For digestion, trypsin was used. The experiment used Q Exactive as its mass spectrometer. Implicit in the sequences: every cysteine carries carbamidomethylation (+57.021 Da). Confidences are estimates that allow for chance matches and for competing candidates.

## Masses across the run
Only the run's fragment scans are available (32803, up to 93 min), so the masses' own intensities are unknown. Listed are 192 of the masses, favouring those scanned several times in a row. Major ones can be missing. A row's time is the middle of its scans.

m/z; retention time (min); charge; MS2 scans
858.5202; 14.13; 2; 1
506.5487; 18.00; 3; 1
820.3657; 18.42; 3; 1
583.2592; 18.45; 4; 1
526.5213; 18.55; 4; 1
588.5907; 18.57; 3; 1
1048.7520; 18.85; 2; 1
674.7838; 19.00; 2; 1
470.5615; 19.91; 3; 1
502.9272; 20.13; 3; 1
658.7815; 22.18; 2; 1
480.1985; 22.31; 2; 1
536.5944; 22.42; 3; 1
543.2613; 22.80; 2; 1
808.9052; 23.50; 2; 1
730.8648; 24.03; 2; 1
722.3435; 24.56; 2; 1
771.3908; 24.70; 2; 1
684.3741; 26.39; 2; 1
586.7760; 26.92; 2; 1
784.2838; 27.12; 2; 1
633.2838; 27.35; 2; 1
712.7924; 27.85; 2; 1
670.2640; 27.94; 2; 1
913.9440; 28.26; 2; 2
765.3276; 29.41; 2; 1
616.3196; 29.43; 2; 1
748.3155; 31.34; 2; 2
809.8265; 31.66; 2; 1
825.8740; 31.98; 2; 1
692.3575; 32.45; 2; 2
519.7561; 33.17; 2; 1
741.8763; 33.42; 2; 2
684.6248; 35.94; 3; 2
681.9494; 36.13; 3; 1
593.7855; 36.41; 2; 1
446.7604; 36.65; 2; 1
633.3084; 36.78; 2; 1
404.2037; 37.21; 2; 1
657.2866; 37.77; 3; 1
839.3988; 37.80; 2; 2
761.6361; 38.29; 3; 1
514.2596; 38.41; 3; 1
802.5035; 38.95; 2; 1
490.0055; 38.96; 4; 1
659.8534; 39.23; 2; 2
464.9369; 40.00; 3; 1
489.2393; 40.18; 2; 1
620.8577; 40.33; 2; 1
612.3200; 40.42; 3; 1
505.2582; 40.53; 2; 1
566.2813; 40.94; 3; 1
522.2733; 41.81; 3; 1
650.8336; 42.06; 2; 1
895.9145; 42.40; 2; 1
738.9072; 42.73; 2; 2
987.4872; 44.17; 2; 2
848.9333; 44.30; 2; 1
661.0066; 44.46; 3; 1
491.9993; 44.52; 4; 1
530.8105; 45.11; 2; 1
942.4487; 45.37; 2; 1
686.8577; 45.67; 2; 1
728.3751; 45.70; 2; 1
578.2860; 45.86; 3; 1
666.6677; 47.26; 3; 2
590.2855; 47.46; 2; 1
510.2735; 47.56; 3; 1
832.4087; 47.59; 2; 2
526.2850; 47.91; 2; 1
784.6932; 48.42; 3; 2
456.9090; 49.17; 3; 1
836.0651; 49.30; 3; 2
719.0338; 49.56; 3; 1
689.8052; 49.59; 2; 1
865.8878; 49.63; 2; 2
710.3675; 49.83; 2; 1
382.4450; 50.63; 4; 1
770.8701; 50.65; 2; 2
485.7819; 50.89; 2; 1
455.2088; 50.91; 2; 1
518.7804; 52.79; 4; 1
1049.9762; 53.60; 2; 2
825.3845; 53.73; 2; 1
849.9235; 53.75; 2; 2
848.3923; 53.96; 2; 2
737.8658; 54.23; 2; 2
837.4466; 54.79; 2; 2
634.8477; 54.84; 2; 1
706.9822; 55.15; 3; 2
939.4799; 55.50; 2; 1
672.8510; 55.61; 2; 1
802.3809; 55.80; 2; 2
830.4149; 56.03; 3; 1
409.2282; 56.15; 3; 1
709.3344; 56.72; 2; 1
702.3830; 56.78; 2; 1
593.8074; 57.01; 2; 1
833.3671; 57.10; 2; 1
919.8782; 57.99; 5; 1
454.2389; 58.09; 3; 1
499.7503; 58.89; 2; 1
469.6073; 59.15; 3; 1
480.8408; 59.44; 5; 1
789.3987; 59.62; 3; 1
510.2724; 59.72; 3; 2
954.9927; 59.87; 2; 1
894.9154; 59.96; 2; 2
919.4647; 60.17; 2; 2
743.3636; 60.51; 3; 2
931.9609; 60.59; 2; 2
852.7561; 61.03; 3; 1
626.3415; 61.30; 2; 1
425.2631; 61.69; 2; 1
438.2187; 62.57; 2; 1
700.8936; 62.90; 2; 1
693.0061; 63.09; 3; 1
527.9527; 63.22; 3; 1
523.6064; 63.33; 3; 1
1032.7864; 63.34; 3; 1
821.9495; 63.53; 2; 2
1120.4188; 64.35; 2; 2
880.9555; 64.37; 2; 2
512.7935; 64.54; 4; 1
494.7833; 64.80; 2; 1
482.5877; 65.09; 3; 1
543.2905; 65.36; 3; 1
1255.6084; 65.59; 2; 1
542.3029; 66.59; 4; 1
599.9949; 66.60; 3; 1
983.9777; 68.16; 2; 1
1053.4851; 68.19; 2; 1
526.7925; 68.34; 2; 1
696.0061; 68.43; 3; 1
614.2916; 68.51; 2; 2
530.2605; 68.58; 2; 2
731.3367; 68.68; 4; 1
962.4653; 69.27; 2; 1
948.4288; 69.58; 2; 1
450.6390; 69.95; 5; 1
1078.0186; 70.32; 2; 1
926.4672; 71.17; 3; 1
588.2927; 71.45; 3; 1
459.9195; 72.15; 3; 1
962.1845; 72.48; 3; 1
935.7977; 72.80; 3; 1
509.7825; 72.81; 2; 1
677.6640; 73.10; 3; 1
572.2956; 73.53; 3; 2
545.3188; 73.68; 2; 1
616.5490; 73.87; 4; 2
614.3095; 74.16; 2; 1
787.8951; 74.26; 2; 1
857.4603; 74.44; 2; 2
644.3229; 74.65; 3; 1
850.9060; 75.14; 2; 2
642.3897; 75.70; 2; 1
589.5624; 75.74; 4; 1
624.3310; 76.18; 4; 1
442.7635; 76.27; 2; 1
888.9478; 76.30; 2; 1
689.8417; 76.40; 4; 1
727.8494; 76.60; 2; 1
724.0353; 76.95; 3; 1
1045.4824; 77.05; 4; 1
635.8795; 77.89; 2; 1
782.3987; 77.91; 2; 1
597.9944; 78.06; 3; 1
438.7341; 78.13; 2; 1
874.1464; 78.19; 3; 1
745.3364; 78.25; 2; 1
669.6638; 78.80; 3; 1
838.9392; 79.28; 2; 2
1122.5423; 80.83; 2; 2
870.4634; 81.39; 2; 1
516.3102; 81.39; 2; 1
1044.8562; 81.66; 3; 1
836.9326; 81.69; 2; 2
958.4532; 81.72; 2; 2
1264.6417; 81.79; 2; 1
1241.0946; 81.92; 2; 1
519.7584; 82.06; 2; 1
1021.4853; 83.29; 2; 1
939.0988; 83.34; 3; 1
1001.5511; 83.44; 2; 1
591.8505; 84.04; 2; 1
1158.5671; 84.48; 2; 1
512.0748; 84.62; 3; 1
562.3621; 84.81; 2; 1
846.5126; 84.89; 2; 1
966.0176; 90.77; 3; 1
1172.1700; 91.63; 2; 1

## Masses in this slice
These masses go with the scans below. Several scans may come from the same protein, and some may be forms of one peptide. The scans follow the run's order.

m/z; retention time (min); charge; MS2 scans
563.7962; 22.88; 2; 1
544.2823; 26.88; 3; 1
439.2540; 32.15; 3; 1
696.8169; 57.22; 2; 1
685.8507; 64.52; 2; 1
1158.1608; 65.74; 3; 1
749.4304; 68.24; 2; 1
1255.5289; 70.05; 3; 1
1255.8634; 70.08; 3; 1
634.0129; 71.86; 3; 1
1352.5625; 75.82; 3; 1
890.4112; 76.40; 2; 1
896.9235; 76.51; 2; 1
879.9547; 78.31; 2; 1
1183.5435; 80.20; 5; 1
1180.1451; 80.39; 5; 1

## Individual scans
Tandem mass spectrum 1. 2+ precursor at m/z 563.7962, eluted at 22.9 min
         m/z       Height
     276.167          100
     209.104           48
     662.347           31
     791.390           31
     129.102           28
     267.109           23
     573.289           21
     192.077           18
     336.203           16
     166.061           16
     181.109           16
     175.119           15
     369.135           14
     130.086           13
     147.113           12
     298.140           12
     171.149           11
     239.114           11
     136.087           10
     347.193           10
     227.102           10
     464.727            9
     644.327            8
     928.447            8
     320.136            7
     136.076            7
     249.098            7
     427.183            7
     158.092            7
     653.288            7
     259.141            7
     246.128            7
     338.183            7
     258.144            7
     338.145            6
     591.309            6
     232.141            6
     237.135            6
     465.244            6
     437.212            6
Fragment annotation: 175.119 (y1 +R) | 276.167 (y2 +T) | 591.309 (y5 +VTD) | 662.347 (y6 +A) | 791.390 (y7 +E) | 928.447 (y8 +H) | 464.727 (y8²⁺) | 336.203 (b3 +VVH) | 465.244 (b4 +E) | 158.092 (y1-NH3) | 259.141 (y2-NH3) | 171.149 (a2) | 237.135 (internal VH) | 239.114 (internal HE-CO) | 249.098 (internal HE-H2O) | 267.109 (internal HE) | 320.136 (internal HEA-H2O) | 338.145 (internal HEA) | 437.212 (internal VHEA)
Leading candidate: VVHEAVTDTR 99%

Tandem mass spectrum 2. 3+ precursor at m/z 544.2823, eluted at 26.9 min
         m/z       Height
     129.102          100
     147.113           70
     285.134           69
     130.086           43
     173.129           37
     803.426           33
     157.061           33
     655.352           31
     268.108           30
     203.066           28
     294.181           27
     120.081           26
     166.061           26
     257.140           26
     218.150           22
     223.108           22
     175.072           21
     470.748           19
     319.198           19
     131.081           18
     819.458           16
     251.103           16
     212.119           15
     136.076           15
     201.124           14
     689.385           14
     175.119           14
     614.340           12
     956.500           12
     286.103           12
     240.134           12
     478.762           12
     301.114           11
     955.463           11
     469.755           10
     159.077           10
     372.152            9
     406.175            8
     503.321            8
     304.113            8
Fragment annotation: 147.113 (y1 +K) | 819.458 (y7) | 478.762 (y8²⁺ +H) | 614.340 (y11²⁺ +ASL) | 203.066 (b2 +SD) | 304.113 (b3 +T) | 129.102 (y1-H2O) | 130.086 (y1-NH3) | 469.755 (y8-H2O²⁺) | 286.103 (b3-H2O) | 175.072 (a2)
Leading candidate: SDTVASLHTEKNTVK via the M+1 peak 90%

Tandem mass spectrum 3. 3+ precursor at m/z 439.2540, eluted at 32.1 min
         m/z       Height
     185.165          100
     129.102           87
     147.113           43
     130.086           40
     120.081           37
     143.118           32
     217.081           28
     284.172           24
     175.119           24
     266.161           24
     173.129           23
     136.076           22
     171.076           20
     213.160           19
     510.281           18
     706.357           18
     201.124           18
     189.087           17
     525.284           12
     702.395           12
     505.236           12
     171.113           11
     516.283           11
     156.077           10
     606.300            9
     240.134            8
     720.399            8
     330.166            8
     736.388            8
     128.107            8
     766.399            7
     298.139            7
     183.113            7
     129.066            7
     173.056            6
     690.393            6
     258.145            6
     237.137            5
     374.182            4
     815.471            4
Fragment annotation: 147.113 (y1 +K) | 183.113 (y3²⁺ +AF) | 702.395 (y6 +HSL) | 815.471 (y7 +L) | 516.283 (y9²⁺ +ES) | 129.102 (y1-H2O) | 130.086 (y1-NH3) | 120.081 (imm. F)
Leading candidate: KRESLHSLAFK 70% / anything else 30%

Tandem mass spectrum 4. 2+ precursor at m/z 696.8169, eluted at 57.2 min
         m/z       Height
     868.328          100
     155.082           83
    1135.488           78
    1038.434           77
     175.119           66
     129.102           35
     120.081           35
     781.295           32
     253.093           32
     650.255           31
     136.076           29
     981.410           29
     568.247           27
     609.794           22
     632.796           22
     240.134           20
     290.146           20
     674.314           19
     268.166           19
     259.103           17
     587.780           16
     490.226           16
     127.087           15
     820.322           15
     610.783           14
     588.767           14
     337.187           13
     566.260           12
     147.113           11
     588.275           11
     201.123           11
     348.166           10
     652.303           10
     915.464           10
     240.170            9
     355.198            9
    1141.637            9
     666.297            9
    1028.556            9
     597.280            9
Fragment annotation: 175.119 (y1 +R) | 290.146 (y2 +D) | 490.226 (y4 +AE) | 650.255 (y5 +C) | 781.295 (y6 +M) | 868.328 (y7 +S) | 981.410 (y8 +L) | 1038.434 (y9 +G) | 1135.488 (y10 +P) | 568.247 (y10²⁺) | 355.198 (b4) | 240.134 (b3-H2O) | 337.187 (b4-H2O) | 127.087 (internal PG-CO) | 155.082 (internal PG) | 201.123 (internal SL) | 268.166 (internal LPG)
Leading candidate: GSLPGLSMCAEDR 99%

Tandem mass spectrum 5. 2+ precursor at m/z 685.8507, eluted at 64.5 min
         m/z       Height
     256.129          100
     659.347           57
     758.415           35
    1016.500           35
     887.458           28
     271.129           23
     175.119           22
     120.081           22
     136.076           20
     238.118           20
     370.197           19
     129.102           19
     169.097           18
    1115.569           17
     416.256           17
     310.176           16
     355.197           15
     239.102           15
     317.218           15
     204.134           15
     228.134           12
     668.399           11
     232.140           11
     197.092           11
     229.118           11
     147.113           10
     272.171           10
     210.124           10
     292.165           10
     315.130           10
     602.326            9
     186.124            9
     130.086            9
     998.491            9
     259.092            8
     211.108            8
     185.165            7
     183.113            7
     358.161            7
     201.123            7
Fragment annotation: 175.119 (y1 +R) | 232.140 (y2 +G) | 602.326 (y6) | 659.347 (y7 +G) | 758.415 (y8 +V) | 887.458 (y9 +E) | 1016.500 (y10 +E) | 1115.569 (y11 +V) | 256.129 (b2 +(+42.01)-VN) | 355.197 (b3 +V) | 998.491 (y10-H2O) | 238.118 (b2-H2O) | 239.102 (b2-NH3) | 228.134 (a2) | 201.123 (internal VE-CO) | 211.108 (internal VE-H2O) | 229.118 (internal VE) | 259.092 (internal EE) | 315.130 (internal GGEA) | 358.161 (internal VEE)
Leading candidate: (+42.01)-VNVEEVGGEALGR 75% / anything else 25%

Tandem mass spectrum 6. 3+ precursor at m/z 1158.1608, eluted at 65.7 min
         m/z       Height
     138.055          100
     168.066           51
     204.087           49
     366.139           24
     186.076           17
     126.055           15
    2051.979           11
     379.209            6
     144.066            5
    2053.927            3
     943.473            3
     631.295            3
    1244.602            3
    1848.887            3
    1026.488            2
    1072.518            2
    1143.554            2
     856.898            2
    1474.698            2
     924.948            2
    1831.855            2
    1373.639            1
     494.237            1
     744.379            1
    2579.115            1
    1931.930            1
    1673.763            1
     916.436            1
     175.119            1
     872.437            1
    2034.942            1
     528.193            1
Fragment annotation: 175.119 (y1 +R) | 379.209 (y3 +GF) | 494.237 (y4 +D) | 631.295 (y5 +H) | 744.379 (y6 +I) | 872.437 (y7 +Q) | 943.473 (y8 +A) | 1072.518 (y9 +E) | 1143.554 (y10 +A) | 1244.602 (y11 +T) | 1373.639 (y12 +E) | 1474.698 (y13 +T) | 138.055 (HexNAc fragment) | 144.066 (HexNAc fragment) | 168.066 (HexNAc-2H2O) | 186.076 (HexNAc-H2O) | 204.087 (HexNAc) | 366.139 (HexHexNAc) | 528.193 (Hex2HexNAc) | 924.948 (Y0²⁺) | 1026.488 (Y1²⁺) | 1848.887 (Y0) | 2051.979 (Y1)
Leading candidate: FN(+1622.58)LTETAEAQIHDGFR via the M+1 peak 90%

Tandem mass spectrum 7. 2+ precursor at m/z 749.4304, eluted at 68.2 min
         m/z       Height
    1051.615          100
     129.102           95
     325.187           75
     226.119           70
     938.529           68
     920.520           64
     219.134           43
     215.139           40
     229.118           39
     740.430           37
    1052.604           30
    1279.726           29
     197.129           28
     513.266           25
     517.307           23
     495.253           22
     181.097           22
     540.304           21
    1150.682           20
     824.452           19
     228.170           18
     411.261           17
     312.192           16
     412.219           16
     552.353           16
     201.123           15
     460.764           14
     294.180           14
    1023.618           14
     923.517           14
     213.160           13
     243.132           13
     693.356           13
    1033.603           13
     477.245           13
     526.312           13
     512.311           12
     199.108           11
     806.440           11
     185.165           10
Fragment annotation: 219.134 (y2 +IS) | 228.170 (b2 +KV) | 552.353 (b5 +PQV) | 740.430 (b7 +ST) | 938.529 (b9 +PT) | 1051.615 (b10 +L) | 526.312 (b10²⁺) | 1150.682 (b11 +V) | 1279.726 (b12 +E) | 201.123 (y2-H2O) | 920.520 (b9-H2O) | 460.764 (b9-H2O²⁺) | 1033.603 (b10-H2O) | 517.307 (b10-H2O²⁺) | 1023.618 (a10) | 181.097 (internal TP-H2O) | 185.165 (internal LV-CO) | 197.129 (internal VP) | 199.108 (internal TP) | 213.160 (internal LV) | 215.139 (internal TL) | 226.119 (internal PQ) | 229.118 (internal VE) | 243.132 (internal EI) | 294.180 (internal PTL-H2O) | 312.192 (internal PTL) | 325.187 (internal VPQ) | 411.261 (internal PTLV) | 412.219 (internal PQVS) | 513.266 (internal PQVST) | 540.304 (internal PTLVE)
Leading candidate: KVPQVSTPTLVEIS 99%

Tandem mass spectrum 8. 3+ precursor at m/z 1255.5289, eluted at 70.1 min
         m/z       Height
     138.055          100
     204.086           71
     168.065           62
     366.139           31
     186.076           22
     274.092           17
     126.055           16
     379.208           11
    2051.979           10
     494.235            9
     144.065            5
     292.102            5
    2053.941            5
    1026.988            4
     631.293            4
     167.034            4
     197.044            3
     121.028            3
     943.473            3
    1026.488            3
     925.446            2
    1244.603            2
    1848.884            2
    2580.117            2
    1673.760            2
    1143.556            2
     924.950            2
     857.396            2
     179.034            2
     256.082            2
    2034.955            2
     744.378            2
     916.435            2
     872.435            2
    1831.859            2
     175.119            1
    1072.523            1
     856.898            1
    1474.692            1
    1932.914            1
Fragment annotation: 175.119 (y1 +R) | 379.208 (y3 +GF) | 494.235 (y4 +D) | 631.293 (y5 +H) | 744.378 (y6 +I) | 872.435 (y7 +Q) | 943.473 (y8 +A) | 1072.523 (y9 +E) | 1143.556 (y10 +A) | 1244.603 (y11 +T) | 1474.692 (y13 +TE) | 138.055 (HexNAc fragment) | 144.065 (HexNAc fragment) | 168.065 (HexNAc-2H2O) | 186.076 (HexNAc-H2O) | 204.086 (HexNAc) | 274.092 (NeuAc-H2O) | 292.102 (NeuAc) | 366.139 (HexHexNAc) | 924.950 (Y0²⁺) | 1026.488 (Y1²⁺) | 1848.884 (Y0) | 2051.979 (Y1) | 925.446 (Y0²⁺ M+1) | 1026.988 (Y1²⁺ M+1)
Leading candidate: FN(+1913.68)LTETAEAQIHDGFR via the M+2 peak 90%

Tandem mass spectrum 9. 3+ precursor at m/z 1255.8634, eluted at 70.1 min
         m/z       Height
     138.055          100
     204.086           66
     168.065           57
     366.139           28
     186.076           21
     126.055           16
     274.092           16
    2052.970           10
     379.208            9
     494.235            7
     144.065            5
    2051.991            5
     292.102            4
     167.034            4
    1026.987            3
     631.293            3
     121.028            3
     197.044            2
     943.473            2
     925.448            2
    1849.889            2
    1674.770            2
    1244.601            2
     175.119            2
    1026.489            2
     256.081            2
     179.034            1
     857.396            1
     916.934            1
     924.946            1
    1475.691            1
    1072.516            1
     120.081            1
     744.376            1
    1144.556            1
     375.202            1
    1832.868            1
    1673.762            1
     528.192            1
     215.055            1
Fragment annotation: 175.119 (y1 +R) | 379.208 (y3 +GF) | 494.235 (y4 +D) | 631.293 (y5 +H) | 744.376 (y6 +I) | 943.473 (y8 +AQ) | 1072.516 (y9 +E) | 1244.601 (y11 +TA) | 375.202 (b3 +FNL) | 1674.770 (b15) | 138.055 (HexNAc fragment) | 144.065 (HexNAc fragment) | 168.065 (HexNAc-2H2O) | 186.076 (HexNAc-H2O) | 204.086 (HexNAc) | 366.139 (HexHexNAc) | 528.192 (Hex2HexNAc) | 924.946 (Y0²⁺) | 1026.489 (Y1²⁺) | 120.081 (imm. F) | 925.448 (Y0²⁺ M+1) | 1026.987 (Y1²⁺ M+1)
Leading candidate: FNLTETAEAQIHDGFR with an N-glycan of about 1915 Da, composition not settled, taking the precursor as the M+2 isotope peak 90%

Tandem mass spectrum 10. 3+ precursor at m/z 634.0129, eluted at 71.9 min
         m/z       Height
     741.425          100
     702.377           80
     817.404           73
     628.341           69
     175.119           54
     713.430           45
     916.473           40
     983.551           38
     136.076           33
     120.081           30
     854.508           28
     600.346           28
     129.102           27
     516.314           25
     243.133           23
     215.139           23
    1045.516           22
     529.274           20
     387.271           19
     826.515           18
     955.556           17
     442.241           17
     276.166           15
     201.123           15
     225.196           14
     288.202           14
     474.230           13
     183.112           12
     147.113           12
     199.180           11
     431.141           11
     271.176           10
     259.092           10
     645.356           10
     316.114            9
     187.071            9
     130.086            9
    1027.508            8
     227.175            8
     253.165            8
Fragment annotation: 175.119 (y1 +R) | 288.202 (y2 +L) | 387.271 (y3 +V) | 516.314 (y4 +E) | 645.356 (y5 +E) | 702.377 (y6 +G) | 817.404 (y7 +D) | 916.473 (y8 +V) | 1045.516 (y9 +E) | 442.241 (b4) | 529.274 (b5 +S) | 628.341 (b6 +V) | 741.425 (b7 +L) | 854.508 (b8 +L) | 983.551 (b9 +E) | 271.176 (y2-NH3) | 1027.508 (y9-H2O) | 253.165 (b2-NH3) | 600.346 (a6) | 713.430 (a7) | 826.515 (a8) | 955.556 (a9) | 187.071 (internal GE) | 199.180 (internal LL-CO) | 215.139 (internal LE-CO) | 227.175 (internal LL) | 243.133 (internal LE) | 259.092 (internal EE) | 316.114 (internal GEE) | 431.141 (internal DGEE)
Leading candidate: IRGDSVLLEVDGEEVLR via the M+1 peak 99%

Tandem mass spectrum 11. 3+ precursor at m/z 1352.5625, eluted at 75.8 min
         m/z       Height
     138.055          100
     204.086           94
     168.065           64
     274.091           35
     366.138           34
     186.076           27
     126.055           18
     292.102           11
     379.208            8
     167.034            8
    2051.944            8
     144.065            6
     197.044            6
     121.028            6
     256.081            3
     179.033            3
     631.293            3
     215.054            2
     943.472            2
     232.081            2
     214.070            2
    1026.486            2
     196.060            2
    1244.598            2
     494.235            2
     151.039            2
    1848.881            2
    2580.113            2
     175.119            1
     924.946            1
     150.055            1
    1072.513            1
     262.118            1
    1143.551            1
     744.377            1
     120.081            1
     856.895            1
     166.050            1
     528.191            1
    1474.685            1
Fragment annotation: 175.119 (y1 +R) | 379.208 (y3 +GF) | 494.235 (y4 +D) | 631.293 (y5 +H) | 744.377 (y6 +I) | 943.472 (y8 +AQ) | 1072.513 (y9 +E) | 1143.551 (y10 +A) | 1244.598 (y11 +T) | 1474.685 (y13 +TE) | 262.118 (b2 +FN) | 138.055 (HexNAc fragment) | 144.065 (HexNAc fragment) | 168.065 (HexNAc-2H2O) | 186.076 (HexNAc-H2O) | 204.086 (HexNAc) | 274.091 (NeuAc-H2O) | 292.102 (NeuAc) | 366.138 (HexHexNAc) | 528.191 (Hex2HexNAc) | 924.946 (Y0²⁺) | 1026.486 (Y1²⁺) | 1848.881 (Y0) | 2051.944 (Y1) | 120.081 (imm. F)
Leading candidate: FN(+2204.77)LTETAEAQIHDGFR via the M+2 peak 90%

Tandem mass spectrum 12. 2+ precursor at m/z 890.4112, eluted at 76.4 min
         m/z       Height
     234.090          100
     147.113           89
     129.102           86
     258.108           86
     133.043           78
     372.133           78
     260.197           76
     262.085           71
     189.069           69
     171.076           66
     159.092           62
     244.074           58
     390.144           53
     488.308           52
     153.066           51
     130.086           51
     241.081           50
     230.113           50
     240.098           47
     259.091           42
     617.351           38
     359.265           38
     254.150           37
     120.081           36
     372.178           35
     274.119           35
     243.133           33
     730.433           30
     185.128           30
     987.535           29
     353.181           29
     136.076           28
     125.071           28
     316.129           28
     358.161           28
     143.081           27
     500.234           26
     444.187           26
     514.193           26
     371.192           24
Fragment annotation: 147.113 (y1 +K) | 260.197 (y2 +L) | 359.265 (y3 +V) | 488.308 (y4 +E) | 617.351 (y5 +E) | 730.433 (y6 +L) | 987.535 (y8 +EQ) | 262.085 (b2 +CT) | 390.144 (b3 +Q) | 129.102 (y1-H2O) | 130.086 (y1-NH3) | 244.074 (b2-H2O) | 372.133 (b3-H2O) | 133.043 (a1) | 234.090 (a2) | 230.113 (internal TQ) | 240.098 (internal QE-H2O) | 241.081 (internal EE-H2O) | 243.133 (internal LE) | 258.108 (internal QE) | 259.091 (internal EE) | 274.119 (internal SW) | 316.129 (internal WE) | 353.181 (internal EQL-H2O) | 358.161 (internal EEV) | 371.192 (internal EQL) | 372.178 (internal LEE) | 444.187 (internal WEQ) | 500.234 (internal EQLE) | 159.092 (imm. W)
Leading candidate: CTQESWEQLEEVLK via the M+1 peak 80% / CTQESWEQ(+0.98)LEEVLK 5%
The extra dalton could be deamidation or an isotope peak.

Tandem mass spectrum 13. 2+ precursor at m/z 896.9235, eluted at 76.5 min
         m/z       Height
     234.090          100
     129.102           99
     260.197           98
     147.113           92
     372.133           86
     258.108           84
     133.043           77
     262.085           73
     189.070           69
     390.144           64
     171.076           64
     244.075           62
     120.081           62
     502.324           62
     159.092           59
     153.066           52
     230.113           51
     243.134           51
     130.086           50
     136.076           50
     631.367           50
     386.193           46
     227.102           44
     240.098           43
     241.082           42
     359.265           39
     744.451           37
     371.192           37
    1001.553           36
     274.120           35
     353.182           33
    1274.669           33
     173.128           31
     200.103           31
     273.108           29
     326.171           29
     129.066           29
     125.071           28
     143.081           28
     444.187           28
Fragment annotation: 147.113 (y1 +K) | 260.197 (y2 +L) | 359.265 (y3 +V) | 502.324 (y4 +E(+14.02)) | 631.367 (y5 +E) | 744.451 (y6 +L) | 1001.553 (y8 +EQ) | 1274.669 (y10 +SW) | 262.085 (b2 +CT) | 390.144 (b3 +Q) | 129.102 (y1-H2O) | 130.086 (y1-NH3) | 244.075 (b2-H2O) | 372.133 (b3-H2O) | 133.043 (a1) | 234.090 (a2) | 230.113 (internal TQ) | 240.098 (internal QE-H2O) | 243.134 (internal LE) | 258.108 (internal QE) | 273.108 (internal EE(+14.02)) | 274.120 (internal SW) | 353.182 (internal EQL-H2O) | 371.192 (internal EQL) | 386.193 (internal LEE(+14.02)) | 444.187 (internal WEQ) | 159.092 (imm. W)
Leading candidate: CTQESWEQLEE(+14.02)VLK 85% / anything else 15%

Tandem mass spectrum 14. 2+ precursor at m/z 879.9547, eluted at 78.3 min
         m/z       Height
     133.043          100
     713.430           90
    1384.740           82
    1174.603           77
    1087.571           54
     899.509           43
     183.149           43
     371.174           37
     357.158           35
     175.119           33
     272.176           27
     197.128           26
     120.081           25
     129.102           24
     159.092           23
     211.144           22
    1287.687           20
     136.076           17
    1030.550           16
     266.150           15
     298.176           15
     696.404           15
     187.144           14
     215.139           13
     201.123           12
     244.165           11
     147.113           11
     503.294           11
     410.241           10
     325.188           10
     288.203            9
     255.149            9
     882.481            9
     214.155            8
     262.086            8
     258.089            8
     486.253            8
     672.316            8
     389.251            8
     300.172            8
Fragment annotation: 175.119 (y1 +R) | 288.203 (y2 +L) | 389.251 (y3 +T) | 503.294 (y4 +N) | 713.430 (y6 +PI) | 899.509 (y7 +W) | 1030.550 (y8 +M) | 1087.571 (y9 +G) | 1174.603 (y10 +S) | 1287.687 (y11 +L) | 1384.740 (y12 +P) | 215.139 (b2 +LT) | 696.404 (y6-NH3) | 882.481 (y7-NH3) | 197.128 (b2-H2O) | 357.158 (b3-H2O) | 187.144 (a2) | 183.149 (internal PL-CO) | 201.123 (internal LS) | 211.144 (internal PL) | 258.089 (internal CP) | 262.086 (internal TC) | 298.176 (internal PLS) | 325.188 (internal PIN) | 371.174 (internal CPL) | 672.316 (internal PLSGMW) | 133.043 (imm. C(cam)) | 159.092 (imm. W)
Leading candidate: LTCPLSGMWPINTLR 99%

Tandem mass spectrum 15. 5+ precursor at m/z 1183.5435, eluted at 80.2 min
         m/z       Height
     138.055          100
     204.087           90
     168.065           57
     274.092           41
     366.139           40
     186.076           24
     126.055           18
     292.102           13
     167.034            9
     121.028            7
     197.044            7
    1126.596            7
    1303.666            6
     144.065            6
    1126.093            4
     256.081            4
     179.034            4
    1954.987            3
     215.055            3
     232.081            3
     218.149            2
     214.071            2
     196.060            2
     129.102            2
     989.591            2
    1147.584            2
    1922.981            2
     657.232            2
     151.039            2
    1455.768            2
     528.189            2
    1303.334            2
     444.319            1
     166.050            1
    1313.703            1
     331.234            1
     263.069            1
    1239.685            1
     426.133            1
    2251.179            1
Fragment annotation: none
Leading candidate: unassigned

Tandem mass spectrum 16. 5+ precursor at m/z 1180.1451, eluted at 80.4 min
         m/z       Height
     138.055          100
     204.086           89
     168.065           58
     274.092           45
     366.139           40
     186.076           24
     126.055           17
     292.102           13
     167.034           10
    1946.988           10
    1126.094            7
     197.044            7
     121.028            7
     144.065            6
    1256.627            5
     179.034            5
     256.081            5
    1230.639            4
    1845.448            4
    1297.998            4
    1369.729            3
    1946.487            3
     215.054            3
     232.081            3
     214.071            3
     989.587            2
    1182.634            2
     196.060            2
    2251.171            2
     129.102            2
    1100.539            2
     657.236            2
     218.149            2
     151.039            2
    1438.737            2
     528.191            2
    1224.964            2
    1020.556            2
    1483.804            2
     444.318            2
Fragment annotation: none
Leading candidate: no confident match

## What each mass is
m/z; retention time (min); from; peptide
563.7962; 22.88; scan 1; VVHEAVTDTR
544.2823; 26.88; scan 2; SDTVASLHTEKNTVK via the M+1 peak
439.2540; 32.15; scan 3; KRESLHSLAFK (uncertain)
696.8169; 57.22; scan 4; GSLPGLSMCAEDR
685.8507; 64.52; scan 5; (+42.01)-VNVEEVGGEALGR (uncertain)
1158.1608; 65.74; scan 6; FN(+1622.58)LTETAEAQIHDGFR via the M+1 peak
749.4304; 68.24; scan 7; KVPQVSTPTLVEIS
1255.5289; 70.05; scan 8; FN(+1913.68)LTETAEAQIHDGFR via the M+2 peak
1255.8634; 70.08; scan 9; FNLTETAEAQIHDGFR with an N-glycan of about 1915 Da, composition not settled, taking the precursor as the M+2 isotope peak
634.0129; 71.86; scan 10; IRGDSVLLEVDGEEVLR via the M+1 peak
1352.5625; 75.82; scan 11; FN(+2204.77)LTETAEAQIHDGFR via the M+2 peak
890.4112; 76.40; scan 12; CTQESWEQLEEVLK via the M+1 peak (uncertain)
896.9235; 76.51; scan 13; CTQESWEQLEE(+14.02)VLK
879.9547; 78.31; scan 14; LTCPLSGMWPINTLR
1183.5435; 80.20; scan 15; unknown
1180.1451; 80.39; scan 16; unknown